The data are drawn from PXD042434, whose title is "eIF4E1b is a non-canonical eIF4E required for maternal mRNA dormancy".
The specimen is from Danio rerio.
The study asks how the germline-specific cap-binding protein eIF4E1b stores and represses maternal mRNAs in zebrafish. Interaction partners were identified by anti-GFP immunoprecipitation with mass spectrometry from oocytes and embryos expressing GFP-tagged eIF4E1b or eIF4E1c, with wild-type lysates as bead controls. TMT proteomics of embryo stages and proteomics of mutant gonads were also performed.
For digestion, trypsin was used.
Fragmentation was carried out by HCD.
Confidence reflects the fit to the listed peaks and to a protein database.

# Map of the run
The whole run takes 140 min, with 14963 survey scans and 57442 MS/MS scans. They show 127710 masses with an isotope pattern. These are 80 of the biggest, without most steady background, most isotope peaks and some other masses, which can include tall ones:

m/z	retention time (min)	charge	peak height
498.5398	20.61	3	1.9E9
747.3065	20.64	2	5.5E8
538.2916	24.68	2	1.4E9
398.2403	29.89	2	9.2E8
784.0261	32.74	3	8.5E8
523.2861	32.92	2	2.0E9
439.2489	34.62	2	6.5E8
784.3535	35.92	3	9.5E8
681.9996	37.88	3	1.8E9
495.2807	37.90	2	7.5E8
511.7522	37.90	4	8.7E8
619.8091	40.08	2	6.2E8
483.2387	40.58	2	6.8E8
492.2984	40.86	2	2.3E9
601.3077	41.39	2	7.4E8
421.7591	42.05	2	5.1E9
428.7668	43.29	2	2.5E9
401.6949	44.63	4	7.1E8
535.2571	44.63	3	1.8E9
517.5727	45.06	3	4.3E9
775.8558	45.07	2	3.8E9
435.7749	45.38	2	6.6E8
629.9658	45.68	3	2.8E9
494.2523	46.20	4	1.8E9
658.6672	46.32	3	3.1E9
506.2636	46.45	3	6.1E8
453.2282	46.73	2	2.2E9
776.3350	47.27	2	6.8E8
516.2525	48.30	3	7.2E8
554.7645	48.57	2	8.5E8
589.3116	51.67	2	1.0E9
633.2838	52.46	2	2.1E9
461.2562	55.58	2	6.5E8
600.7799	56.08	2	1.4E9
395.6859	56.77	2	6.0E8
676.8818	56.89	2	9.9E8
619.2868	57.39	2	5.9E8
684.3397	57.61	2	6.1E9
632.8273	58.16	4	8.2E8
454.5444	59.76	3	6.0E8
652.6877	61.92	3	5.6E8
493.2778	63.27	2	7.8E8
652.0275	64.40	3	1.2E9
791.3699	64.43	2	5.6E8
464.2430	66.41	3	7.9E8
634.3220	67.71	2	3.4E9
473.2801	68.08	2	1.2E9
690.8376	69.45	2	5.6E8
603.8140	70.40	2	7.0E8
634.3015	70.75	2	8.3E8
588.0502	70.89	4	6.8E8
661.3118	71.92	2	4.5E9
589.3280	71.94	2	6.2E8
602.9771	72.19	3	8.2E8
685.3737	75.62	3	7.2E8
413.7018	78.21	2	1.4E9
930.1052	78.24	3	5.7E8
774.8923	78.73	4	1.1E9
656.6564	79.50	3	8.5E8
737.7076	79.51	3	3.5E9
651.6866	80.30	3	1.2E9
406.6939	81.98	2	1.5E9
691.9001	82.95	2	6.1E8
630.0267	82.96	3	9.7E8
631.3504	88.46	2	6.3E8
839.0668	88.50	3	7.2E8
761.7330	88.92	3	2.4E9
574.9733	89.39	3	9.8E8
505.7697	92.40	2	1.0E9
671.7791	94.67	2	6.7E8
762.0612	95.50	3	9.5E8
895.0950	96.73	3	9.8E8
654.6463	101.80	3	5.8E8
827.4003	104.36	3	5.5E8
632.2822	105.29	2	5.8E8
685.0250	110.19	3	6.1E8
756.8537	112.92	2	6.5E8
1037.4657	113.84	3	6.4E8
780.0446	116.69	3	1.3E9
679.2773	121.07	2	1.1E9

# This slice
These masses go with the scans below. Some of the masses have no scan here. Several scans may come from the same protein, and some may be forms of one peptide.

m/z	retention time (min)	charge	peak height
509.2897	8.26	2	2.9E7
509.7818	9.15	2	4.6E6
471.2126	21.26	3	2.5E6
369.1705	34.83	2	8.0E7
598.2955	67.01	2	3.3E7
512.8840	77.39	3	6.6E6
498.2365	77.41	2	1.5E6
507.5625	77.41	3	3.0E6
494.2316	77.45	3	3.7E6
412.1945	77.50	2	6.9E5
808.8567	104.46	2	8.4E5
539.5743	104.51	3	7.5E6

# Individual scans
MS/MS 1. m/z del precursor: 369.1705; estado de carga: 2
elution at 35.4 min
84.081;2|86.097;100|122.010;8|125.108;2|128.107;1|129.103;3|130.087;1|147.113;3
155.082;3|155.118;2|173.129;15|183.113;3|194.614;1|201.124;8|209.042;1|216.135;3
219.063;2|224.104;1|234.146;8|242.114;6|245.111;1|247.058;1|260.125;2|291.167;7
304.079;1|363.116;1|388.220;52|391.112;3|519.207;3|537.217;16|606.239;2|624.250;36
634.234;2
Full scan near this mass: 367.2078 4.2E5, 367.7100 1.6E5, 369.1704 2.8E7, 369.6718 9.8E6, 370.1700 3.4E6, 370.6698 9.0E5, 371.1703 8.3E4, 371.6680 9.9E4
Plausible peptides: {"LSC[+45.9877]PGSK": 0.90}
Peak identities:
86.097,Imm-L/I
388.220,y4
624.250,y6
537.217,y5
173.129,a2
234.146,y2
201.124,b2
291.167,y3
242.114,internal PGS
183.113,b2-18
519.207,y5-18
216.135,y2-18
129.103,y1-18
147.113,y1
155.082,internal PG
391.112,internal SC[+45.9877]PG
606.239,y6-18
219.063,internal C[+45.9877]P-28
84.081,Imm-K-17
304.079,internal C[+45.9877]PG
247.058,internal C[+45.9877]P
194.614,y4^2
130.087,y1-17
224.104,internal PGS-18

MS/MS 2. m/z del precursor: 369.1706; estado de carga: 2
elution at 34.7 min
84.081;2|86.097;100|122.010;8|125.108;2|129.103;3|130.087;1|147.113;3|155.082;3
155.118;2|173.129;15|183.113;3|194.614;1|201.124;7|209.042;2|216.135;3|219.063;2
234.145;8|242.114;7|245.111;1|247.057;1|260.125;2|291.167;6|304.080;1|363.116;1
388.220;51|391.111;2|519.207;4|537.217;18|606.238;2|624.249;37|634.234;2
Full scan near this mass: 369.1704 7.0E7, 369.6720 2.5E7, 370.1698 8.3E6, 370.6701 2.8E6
The same precursor as scan 1. Recurring here: scan 1's b2, y1, y2, y3, y4, y4^2, y5 and y6.
Plausible peptides: {"LSC[+45.9877]PGSK": 0.90}
Peak identities:
86.097,Imm-L/I
388.220,y4
624.249,y6
537.217,y5
173.129,a2
234.145,y2
201.124,b2
242.114,internal PGS
291.167,y3
519.207,y5-18
129.103,y1-18
216.135,y2-18
147.113,y1
183.113,b2-18
155.082,internal PG
606.238,y6-18
391.111,internal SC[+45.9877]PG
84.081,Imm-K-17
219.063,internal C[+45.9877]P-28
247.057,internal C[+45.9877]P
194.614,y4^2
304.080,internal C[+45.9877]PG
130.087,y1-17

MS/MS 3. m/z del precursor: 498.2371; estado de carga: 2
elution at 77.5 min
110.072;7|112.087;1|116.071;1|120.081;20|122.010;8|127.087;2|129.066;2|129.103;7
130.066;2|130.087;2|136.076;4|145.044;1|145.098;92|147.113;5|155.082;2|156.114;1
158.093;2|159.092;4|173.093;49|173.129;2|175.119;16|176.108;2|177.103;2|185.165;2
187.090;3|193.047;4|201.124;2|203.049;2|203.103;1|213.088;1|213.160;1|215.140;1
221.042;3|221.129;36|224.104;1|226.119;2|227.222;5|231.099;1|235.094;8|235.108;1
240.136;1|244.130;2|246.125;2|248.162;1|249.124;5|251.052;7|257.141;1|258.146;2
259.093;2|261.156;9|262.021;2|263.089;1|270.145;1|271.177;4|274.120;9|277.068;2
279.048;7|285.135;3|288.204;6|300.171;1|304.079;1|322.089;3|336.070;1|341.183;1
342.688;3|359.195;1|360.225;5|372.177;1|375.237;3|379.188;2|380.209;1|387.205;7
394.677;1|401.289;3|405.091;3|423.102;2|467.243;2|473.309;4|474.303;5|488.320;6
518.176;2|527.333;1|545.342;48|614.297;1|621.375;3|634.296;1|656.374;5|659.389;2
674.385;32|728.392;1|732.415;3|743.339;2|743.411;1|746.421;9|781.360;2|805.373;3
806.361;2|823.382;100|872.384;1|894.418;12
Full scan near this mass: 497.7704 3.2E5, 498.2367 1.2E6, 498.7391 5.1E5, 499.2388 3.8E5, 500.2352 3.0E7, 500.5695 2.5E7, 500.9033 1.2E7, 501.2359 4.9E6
Plausible peptides: {"TAC[+45.9877]EGSILR": 0.90}
Peak identities:
823.382,y7
145.098,a2
173.093,b2
545.342,y5
674.385,y6
175.119,y1
894.418,y8
251.052,internal C[+45.9877]E-28
279.048,internal C[+45.9877]E
488.320,y4
288.204,y2
656.374,y6-18
271.177,y2-17
193.047,internal AC[+45.9877]-28
401.289,y3
805.373,y7-18
322.089,b3
221.042,internal AC[+45.9877]
155.082,b2-18
258.146,internal GSI
201.124,internal SI
806.361,y7-17
158.093,y1-17
423.102,internal C[+45.9877]EGS
173.129,internal SI-28
112.087,Imm-R-17
336.070,internal C[+45.9877]EG
527.333,y5-18
304.079,b3-18
240.136,internal GSI-18

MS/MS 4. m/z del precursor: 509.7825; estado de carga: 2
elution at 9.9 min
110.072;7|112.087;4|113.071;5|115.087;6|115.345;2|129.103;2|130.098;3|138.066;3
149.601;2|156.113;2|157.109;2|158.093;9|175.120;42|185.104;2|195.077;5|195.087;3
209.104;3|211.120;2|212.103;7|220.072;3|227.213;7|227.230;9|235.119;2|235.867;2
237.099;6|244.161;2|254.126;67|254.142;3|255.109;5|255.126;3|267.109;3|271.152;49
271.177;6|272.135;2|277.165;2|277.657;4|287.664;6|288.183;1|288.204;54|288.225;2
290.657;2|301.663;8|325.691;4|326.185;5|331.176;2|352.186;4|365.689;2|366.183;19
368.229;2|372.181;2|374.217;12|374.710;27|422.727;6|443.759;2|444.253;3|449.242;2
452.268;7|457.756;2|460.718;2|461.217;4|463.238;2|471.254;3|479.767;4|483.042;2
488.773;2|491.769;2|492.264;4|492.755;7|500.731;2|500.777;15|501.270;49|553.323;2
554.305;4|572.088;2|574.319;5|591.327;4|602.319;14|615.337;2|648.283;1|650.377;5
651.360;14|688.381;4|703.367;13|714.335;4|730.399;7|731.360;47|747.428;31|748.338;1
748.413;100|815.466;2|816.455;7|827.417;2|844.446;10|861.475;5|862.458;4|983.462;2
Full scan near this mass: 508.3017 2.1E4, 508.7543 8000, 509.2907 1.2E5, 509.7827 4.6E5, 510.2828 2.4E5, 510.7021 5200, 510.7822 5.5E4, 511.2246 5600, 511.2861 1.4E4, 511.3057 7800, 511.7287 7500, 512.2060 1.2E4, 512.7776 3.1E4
Plausible peptides: {"NRPPHQ[+0.9840]IR": 0.99}
Peak identities:
748.413,y6
254.126,b2-17
288.204,y2
501.270,parent-17^2
271.152,b2
731.360,b6
175.120,y1
374.710,y6^2
366.183,b6^2
500.777,parent-18^2
602.319,b5
651.360,y5
703.367,a6
844.446,b7
158.093,y1-17
301.663,b5^2
816.455,a7
110.072,Imm-H
422.727,b7^2
271.177,y2-17
326.185,y5^2
574.319,a5
461.217,internal PPHQ[+0.9840]
277.657,y4^2
112.087,Imm-R-17
714.335,b6-17
554.305,y4
267.109,internal HQ[+0.9840]
235.119,internal PH
827.417,b7-17
157.109,y1-18

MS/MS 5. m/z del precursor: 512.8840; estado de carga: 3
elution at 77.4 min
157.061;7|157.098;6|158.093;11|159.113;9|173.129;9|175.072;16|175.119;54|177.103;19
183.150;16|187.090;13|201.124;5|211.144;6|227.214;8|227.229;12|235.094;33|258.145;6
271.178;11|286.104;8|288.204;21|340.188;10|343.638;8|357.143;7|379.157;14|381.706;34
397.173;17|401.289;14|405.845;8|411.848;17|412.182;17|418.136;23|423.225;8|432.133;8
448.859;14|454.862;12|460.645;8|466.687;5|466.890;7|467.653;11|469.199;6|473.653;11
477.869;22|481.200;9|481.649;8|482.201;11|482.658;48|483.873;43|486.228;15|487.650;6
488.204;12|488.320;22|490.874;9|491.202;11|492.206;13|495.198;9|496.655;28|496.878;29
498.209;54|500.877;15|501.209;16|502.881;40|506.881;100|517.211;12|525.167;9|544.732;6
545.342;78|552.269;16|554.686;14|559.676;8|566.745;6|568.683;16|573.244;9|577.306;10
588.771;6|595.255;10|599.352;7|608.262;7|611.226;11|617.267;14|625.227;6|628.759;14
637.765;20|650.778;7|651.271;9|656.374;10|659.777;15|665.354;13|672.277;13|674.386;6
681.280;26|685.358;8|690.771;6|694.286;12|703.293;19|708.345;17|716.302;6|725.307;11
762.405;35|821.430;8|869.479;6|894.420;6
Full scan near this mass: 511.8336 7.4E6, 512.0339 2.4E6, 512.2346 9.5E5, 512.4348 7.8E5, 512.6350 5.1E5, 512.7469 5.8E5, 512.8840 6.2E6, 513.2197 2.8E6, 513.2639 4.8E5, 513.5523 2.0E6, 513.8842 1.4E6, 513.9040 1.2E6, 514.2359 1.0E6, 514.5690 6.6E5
Plausible peptides: {"SSETVTAC[+45.9877]EGSILR + a calcium ion in place of two protons (+37.947 Da) (site open)": 0.40}
Peak identities:
506.881,parent-18^3
545.342,y5
175.119,y1
483.873,y13^3
488.320,y4
288.204,y2
412.182,y11^3+i
411.848,y11^3
175.072,b2
617.267,y11^2
401.289,y3
454.862,y12^3
517.211,y9^2
725.307,y13^2
158.093,y1-17
271.178,y2-17
286.104,b3-18
608.262,y11-18^2
157.061,b2-18
258.145,internal GSI
566.745,y10^2
716.302,y13-18^2
466.687,y8^2

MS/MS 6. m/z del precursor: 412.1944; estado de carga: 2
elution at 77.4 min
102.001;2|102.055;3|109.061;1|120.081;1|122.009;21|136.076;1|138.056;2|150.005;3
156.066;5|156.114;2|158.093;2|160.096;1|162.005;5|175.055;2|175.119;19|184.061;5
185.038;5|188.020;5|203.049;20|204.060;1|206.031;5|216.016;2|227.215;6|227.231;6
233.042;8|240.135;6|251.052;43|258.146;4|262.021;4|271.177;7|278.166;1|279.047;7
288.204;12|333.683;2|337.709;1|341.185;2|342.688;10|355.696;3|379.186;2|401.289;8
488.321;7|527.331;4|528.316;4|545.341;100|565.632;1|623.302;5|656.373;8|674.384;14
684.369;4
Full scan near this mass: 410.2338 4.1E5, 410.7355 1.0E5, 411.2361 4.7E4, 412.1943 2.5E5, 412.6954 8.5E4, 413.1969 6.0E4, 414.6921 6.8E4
Against scan 3, this peptide measures about 172.09 Da lighter. Shared peaks include scan 3's y1, y2, y3, y4, y5 and y6.
Plausible peptides: {"C[+45.9877]EGSILR": 0.90}
Peak identities:
545.341,y5
251.052,a2
122.009,a1
175.119,y1
674.384,y6
288.204,y2
401.289,y3
656.373,y6-18
488.321,y4
279.047,b2
271.177,y2-17
240.135,internal GSI-18
527.331,y5-18
528.316,y5-17
258.146,internal GSI
102.055,Imm-E
158.093,y1-17

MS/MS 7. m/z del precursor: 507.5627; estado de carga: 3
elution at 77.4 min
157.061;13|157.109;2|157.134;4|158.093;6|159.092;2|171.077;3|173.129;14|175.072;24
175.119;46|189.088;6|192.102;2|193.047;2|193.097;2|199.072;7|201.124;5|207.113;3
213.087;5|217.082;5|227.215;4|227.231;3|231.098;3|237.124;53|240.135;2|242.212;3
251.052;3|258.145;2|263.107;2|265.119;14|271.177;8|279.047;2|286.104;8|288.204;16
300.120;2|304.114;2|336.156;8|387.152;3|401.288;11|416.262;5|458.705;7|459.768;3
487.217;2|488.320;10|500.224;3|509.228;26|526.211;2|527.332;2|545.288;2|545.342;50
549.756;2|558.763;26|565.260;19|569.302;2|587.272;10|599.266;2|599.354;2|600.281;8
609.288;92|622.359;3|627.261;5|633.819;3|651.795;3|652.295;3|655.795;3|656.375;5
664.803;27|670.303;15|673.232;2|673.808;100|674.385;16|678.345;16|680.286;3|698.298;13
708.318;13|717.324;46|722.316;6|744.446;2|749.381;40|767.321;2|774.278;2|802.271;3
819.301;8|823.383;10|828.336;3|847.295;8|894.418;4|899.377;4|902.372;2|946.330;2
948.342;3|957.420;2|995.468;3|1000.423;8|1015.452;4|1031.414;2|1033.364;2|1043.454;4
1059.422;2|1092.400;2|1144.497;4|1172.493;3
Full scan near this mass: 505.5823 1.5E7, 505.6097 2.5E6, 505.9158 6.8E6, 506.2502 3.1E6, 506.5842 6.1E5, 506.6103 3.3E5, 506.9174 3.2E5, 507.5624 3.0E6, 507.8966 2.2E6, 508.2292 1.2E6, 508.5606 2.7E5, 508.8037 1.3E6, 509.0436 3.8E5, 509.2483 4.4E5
Plausible peptides: not identified

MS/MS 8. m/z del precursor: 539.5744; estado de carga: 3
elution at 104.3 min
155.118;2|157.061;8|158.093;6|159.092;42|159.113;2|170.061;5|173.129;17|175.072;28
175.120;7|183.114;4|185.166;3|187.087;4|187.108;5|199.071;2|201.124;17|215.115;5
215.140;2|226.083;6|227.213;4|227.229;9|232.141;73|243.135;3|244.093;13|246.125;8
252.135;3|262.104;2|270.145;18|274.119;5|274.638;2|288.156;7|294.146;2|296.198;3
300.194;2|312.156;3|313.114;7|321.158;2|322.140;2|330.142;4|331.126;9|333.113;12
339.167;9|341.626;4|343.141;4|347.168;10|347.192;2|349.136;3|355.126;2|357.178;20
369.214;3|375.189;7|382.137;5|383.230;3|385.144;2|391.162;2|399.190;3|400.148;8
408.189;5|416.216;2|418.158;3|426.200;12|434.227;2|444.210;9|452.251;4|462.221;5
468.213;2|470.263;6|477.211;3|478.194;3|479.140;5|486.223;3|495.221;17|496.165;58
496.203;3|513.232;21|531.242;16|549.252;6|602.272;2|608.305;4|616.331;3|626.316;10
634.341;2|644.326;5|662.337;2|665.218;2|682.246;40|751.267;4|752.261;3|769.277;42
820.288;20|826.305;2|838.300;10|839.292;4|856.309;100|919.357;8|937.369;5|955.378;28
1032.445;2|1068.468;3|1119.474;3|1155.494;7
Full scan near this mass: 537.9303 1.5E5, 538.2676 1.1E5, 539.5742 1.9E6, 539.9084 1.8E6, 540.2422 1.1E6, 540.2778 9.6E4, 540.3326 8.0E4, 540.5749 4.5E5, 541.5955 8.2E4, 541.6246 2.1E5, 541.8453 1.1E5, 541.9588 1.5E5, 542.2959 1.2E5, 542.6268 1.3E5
Plausible peptides: {"SSSSLSIVSSWC[+45.9877]DGR": 0.90}
Peak identities:
856.309,y7
232.141,y2
496.165,y4
769.277,y6
159.092,Imm-W
682.246,y5
175.072,b2
955.378,y8
270.145,internal SSL-18
201.124,internal SL
173.129,internal SL-28
531.242,b6-18
244.093,b3-18
333.113,y5-17^2
838.300,y7-18
347.168,y3
444.210,b5-18
331.126,b4-18
246.125,internal SW-28
157.061,b2-18
175.120,y1
288.156,internal SSL
1155.494,y10
375.189,internal SSSL
549.252,b6
158.093,y1-17
274.119,internal SW
937.369,y8-18
187.108,internal VS
644.326,b7-18
215.115,y2-17
462.221,b5
479.140,y4-17
183.114,internal SL-18
751.267,y6-18
330.142,y3-17
341.626,y5^2
1068.468,y9
478.194,y8^2
349.136,b4
159.113,internal VS-28
262.104,b3
385.144,y6^2
662.337,b7
665.218,y5-17
300.194,internal SIV
634.341,a7
434.227,a5

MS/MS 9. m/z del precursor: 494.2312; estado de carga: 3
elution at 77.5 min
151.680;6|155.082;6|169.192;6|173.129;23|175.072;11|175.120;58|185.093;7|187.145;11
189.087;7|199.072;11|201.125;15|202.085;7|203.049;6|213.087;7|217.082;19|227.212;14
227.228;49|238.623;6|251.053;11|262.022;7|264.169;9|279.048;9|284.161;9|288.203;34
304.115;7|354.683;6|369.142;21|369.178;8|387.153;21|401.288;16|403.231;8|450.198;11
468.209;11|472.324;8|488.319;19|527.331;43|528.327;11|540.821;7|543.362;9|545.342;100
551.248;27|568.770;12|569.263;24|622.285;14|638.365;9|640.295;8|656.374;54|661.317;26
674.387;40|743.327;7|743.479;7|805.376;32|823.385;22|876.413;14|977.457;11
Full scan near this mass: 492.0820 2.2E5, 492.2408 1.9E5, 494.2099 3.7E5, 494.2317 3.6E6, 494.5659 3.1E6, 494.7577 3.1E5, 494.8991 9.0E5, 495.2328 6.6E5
Plausible peptides: unidentified

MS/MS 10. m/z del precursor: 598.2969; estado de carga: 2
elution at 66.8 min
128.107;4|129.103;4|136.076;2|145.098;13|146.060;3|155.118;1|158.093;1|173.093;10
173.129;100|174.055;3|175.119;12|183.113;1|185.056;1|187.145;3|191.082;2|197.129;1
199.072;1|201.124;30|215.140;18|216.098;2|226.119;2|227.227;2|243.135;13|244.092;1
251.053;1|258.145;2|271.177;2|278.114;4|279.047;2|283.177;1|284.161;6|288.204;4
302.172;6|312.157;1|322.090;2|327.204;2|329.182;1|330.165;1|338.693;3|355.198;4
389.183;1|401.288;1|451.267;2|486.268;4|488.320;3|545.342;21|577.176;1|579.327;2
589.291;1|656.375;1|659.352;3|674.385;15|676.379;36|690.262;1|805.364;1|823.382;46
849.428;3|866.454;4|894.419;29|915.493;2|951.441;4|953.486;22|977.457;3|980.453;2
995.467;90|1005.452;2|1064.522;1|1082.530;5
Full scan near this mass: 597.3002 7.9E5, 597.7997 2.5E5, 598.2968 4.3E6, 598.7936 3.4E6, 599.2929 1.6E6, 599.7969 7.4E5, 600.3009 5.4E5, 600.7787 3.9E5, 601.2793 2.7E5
Against scan 3, this peptide measures about 200.12 Da heavier. The peaks in common include that scan's y1, y2, y3, y4, y5, y6, y7 and y8.
Plausible peptides: {"TVTAC[+45.9877]EGSILR": 0.90}
Peak identities:
173.129,a2
995.467,y9
823.382,y7
201.124,b2
894.419,y8
545.342,y5
674.385,y6
145.098,internal TA-28
175.119,y1
173.093,internal TA
284.161,b3-18
302.172,b3
288.204,y2
355.198,b4-18
977.457,y9-18
488.320,y4
279.047,internal C[+45.9877]E
322.090,internal TAC[+45.9877]
271.177,y2-17
258.145,internal GSI
158.093,y1-17
656.375,y6-18
401.288,y3
589.291,parent-18^2
329.182,y6-17^2
183.113,b2-18
690.262,b7-18
805.364,y7-18
251.053,internal C[+45.9877]E-28

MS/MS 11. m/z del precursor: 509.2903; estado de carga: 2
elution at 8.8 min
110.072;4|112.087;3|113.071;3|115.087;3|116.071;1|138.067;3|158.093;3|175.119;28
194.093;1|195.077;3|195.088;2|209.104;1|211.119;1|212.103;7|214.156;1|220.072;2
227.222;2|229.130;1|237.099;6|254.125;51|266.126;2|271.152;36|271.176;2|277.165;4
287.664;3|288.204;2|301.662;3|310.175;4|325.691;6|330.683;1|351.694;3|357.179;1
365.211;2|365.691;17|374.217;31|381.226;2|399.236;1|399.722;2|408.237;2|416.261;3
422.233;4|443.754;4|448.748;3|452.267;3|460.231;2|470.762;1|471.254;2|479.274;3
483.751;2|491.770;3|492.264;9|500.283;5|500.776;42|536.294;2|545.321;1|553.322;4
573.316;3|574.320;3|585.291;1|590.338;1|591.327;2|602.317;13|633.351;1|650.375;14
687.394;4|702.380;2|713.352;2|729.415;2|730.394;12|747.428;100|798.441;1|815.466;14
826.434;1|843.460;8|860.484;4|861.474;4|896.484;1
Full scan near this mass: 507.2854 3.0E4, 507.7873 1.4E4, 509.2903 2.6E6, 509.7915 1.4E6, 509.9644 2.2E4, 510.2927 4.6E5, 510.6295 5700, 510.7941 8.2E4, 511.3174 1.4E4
Relative to scan 4, the neutral mass is about 0.98 Da lighter. Shared peaks include that scan's b2, b5, b5^2, y1 and y2. Shifted by that mass, divided by the ion's charge: that scan's b6^2 to 365.691, b7 to 843.460, b7^2 to 422.233, y4 to 553.322, y4^2 to 277.165.
Plausible peptides: {"NRPPHQIR": 0.99}
Peak identities:
747.428,y6
254.125,b2-17
500.776,parent-17^2
271.152,b2
374.217,y6^2
175.119,y1
365.691,b6^2
650.375,y5
815.466,a7
602.317,b5
843.460,b7
325.691,y5^2
500.283,parent-18^2
553.322,y4
422.233,b7^2
443.754,y7-17^2
110.072,Imm-H
277.165,y4^2
112.087,Imm-R-17
158.093,y1-17
574.320,a5
301.662,b5^2
452.267,y7^2
573.316,internal PPHQI
416.261,y3
536.294,y4-17
460.231,internal PPHQ
288.204,y2
271.176,y2-17
266.126,internal HQ
713.352,b6-17
399.236,y3-17
633.351,y5-17
357.179,b6-17^2
585.291,b5-17
826.434,b7-17

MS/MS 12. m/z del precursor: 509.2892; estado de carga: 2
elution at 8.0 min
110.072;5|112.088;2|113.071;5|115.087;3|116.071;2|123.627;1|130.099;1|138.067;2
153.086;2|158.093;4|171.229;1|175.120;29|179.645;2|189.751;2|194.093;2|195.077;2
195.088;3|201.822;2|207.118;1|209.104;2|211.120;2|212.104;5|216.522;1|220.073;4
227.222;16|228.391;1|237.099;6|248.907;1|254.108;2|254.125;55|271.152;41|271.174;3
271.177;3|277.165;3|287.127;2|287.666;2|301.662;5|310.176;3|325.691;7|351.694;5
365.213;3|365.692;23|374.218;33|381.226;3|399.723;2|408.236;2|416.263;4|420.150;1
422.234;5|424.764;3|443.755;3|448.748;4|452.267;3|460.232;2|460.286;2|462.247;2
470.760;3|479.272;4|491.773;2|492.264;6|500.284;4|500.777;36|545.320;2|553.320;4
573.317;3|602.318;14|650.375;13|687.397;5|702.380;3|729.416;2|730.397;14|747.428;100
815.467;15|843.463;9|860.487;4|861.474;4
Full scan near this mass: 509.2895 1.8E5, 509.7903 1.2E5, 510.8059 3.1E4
The same precursor as scan 11. Recurring here: scan 11's y3, y4, y4^2, y5, y5^2, y6, y6^2 and y7^2.
Plausible peptides: {"NRPPHQIR": 0.99}
Peak identities:
747.428,y6
254.125,b2-17
271.152,b2
500.777,parent-17^2
374.218,y6^2
175.120,y1
365.692,b6^2
815.467,a7
730.397,y6-17
602.318,b5
650.375,y5
843.463,b7
325.691,y5^2
110.072,Imm-H
301.662,b5^2
422.234,b7^2
553.320,y4
500.284,parent-18^2
416.263,y3
158.093,y1-17
443.755,y7-17^2
452.267,y7^2
277.165,y4^2
573.317,internal PPHQI
271.177,y2-17
460.232,internal PPHQ
112.088,Imm-R-17

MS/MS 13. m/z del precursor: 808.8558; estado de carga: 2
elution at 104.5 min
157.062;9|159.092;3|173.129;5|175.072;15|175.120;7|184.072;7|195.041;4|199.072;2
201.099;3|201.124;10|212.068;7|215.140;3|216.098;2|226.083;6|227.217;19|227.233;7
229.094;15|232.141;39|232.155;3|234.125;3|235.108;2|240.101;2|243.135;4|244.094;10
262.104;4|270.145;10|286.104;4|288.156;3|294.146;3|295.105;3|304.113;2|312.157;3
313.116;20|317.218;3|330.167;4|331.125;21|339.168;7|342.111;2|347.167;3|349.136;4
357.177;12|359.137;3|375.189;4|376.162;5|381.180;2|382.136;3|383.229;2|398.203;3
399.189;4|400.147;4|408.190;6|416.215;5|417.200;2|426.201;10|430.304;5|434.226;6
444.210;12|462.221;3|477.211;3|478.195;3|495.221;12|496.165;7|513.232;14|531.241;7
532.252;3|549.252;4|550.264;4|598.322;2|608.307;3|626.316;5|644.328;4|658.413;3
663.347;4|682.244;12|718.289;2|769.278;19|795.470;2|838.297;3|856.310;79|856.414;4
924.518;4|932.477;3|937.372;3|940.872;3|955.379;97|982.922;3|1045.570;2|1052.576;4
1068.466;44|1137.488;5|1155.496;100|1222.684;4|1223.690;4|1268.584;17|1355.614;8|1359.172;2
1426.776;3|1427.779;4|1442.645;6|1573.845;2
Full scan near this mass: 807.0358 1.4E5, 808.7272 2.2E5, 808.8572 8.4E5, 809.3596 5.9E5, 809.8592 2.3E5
Same neutral mass as scan 8, in a different charge state and at about the same time. Shared peaks include scan 8's y4, y5, y6, y7, y8, y8^2, y9 and y10.
Plausible peptides: {"SSSSLSIVSSWC[+45.9877]DGR": 0.90}
Peak identities:
1155.496,y10
955.379,y8
856.310,y7
1068.466,y9
232.141,y2
331.125,b4-18
769.278,y6
1268.584,y11
175.072,b2
682.244,y5
444.210,b5-18
270.145,internal SSL-18
201.124,internal SL
244.094,b3-18
157.062,b2-18
1355.614,y12
496.165,y4
531.241,b6-18
175.120,y1
1442.645,y13
434.226,a5
1137.488,y10-18
173.129,internal SL-28
349.136,b4
375.189,internal SSSL
549.252,b6
644.328,b7-18
262.104,b3
478.195,y8^2
838.297,y7-18
159.092,Imm-W
937.372,y8-18
288.156,internal SSL
347.167,y3
462.221,b5

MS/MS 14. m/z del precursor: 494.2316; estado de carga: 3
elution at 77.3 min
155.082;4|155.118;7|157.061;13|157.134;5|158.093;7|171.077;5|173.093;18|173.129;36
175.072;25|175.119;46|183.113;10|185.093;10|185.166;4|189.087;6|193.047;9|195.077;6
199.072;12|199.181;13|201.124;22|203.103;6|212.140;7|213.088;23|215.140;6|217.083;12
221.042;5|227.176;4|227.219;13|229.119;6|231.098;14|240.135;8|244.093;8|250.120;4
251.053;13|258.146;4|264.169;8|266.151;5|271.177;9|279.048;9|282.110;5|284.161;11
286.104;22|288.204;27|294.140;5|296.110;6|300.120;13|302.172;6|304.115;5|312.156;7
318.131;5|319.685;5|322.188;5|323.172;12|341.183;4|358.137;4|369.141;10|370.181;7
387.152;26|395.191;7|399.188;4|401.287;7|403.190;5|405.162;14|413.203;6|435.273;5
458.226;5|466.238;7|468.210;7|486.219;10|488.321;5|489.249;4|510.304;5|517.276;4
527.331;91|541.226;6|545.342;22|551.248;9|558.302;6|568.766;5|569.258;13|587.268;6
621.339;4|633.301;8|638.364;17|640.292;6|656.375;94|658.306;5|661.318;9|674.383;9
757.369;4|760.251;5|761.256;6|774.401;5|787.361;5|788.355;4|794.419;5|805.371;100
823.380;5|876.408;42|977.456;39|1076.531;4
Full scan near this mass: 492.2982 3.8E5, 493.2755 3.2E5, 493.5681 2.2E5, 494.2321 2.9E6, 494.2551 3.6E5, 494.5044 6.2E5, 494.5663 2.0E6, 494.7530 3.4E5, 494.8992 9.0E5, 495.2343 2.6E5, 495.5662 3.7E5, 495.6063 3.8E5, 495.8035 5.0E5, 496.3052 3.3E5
Plausible peptides: unidentified

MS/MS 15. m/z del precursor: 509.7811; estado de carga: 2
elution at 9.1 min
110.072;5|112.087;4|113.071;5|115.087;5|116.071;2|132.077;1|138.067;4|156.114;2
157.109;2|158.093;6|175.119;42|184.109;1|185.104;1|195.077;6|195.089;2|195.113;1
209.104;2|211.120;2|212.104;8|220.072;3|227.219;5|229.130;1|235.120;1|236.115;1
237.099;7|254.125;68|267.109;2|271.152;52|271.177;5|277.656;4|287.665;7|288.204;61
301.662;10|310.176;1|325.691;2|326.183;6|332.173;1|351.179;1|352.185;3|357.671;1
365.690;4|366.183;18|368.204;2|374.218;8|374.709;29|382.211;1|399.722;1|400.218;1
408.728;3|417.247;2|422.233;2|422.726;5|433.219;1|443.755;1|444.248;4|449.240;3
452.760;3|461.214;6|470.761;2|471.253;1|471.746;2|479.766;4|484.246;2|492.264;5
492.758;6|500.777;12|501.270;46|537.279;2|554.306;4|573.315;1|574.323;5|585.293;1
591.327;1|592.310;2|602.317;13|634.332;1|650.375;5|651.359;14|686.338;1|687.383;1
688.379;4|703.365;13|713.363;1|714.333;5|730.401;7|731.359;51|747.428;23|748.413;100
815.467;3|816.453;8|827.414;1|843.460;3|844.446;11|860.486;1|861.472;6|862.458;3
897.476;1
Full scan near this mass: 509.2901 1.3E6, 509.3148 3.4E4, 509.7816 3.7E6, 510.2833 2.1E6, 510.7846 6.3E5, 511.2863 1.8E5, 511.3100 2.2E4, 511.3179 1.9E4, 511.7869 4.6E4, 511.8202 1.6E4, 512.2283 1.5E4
Plausible peptides: {"NRPPHEIR": 0.99}
Peak identities:
748.413,y6
254.125,b2-17
288.204,y2
271.152,b2
731.359,b6
501.270,parent-17^2
175.119,y1
374.709,y6^2
366.183,b6^2
651.359,y5
602.317,b5
703.365,a6
500.777,parent-18^2
844.446,b7
301.662,b5^2
816.453,a7
730.401,y6-18
326.183,y5^2
158.093,y1-17
461.214,internal PPHE
714.333,b6-17
422.726,b7^2
574.323,a5
271.177,y2-17
110.072,Imm-H
112.087,Imm-R-17
554.306,y4
444.248,y7-17^2
277.656,y4^2
452.760,y7^2
368.204,b3
417.247,y3
267.109,internal HE
537.279,y4-17
157.109,y1-18
585.293,b5-17
235.120,internal PH
195.113,internal PP
634.332,y5-17
400.218,y3-17
332.173,internal PPH
351.179,b3-17
357.671,b6-17^2
443.755,y7-18^2
827.414,b7-17

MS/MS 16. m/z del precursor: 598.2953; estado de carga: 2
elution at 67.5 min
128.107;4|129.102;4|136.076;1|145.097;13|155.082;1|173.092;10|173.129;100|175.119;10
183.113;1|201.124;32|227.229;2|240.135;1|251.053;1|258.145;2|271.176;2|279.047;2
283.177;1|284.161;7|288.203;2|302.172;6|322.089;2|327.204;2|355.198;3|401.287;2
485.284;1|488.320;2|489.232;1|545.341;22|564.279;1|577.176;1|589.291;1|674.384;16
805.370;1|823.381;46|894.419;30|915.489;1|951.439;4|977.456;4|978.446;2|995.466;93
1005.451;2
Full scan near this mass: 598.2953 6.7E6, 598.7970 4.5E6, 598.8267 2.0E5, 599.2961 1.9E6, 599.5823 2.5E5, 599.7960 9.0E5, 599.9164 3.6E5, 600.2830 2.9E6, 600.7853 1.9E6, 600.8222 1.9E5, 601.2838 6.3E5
Same precursor as scan 10. Recurring here: scan 10's y2, y3, y4, y5, y6, y7, y8 and y9.
Plausible peptides: {"TVTAC[+45.9877]EGSILR": 0.90}
Peak identities:
173.129,a2
995.466,y9
823.381,y7
201.124,b2
894.419,y8
545.341,y5
674.384,y6
145.097,internal TA-28
173.092,internal TA
175.119,y1
284.161,b3-18
302.172,b3
977.456,y9-18
355.198,b4-18
488.320,y4
279.047,internal C[+45.9877]E
288.203,y2
271.176,y2-17
322.089,internal TAC[+45.9877]
401.287,y3
978.446,y9-17
258.145,internal GSI
489.232,y9-18^2
589.291,parent-18^2
805.370,y7-18
183.113,b2-18
155.082,internal TA-18
251.053,internal C[+45.9877]E-28
240.135,internal GSI-18

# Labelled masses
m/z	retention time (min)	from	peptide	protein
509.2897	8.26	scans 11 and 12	NRPPHQIR	si:ch211-226h8.14
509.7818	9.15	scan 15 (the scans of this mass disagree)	NRPPHEIR	si:ch211-226h8.14 (or a close relative)
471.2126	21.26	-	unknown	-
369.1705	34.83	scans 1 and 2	LSC[+45.9877]PGSK	si:ch211-226h8.14
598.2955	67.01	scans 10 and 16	TVTAC[+45.9877]EGSILR	si:ch211-226h8.14
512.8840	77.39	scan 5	SSETVTAC[+45.9877]EGSILR and a calcium ion in place of two protons (+37.947 Da), position not fixed by the fragments (only a guess)	si:ch211-226h8.14, if the peptide is right
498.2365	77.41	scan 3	TAC[+45.9877]EGSILR	si:ch211-226h8.14
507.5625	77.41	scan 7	unknown	-
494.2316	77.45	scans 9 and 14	unknown	-
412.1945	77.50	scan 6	C[+45.9877]EGSILR	si:ch211-226h8.14
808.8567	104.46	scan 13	SSSSLSIVSSWC[+45.9877]DGR	si:ch211-226h8.14
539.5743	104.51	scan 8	SSSSLSIVSSWC[+45.9877]DGR	si:ch211-226h8.14

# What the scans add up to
- Scans 1, 2, 3, 4, 6, 8, 10, 11, 12, 13, 15 and 16: 7 peptides of Uncharacterized protein isoform X1 (si:ch211-226h8.14, A0AC58IF52). These scans cover residues 72-89, 108-115 and 121-135 of its 169 residues. 1 of the peptides could also come from a close relative. Scan 5 may belong here too.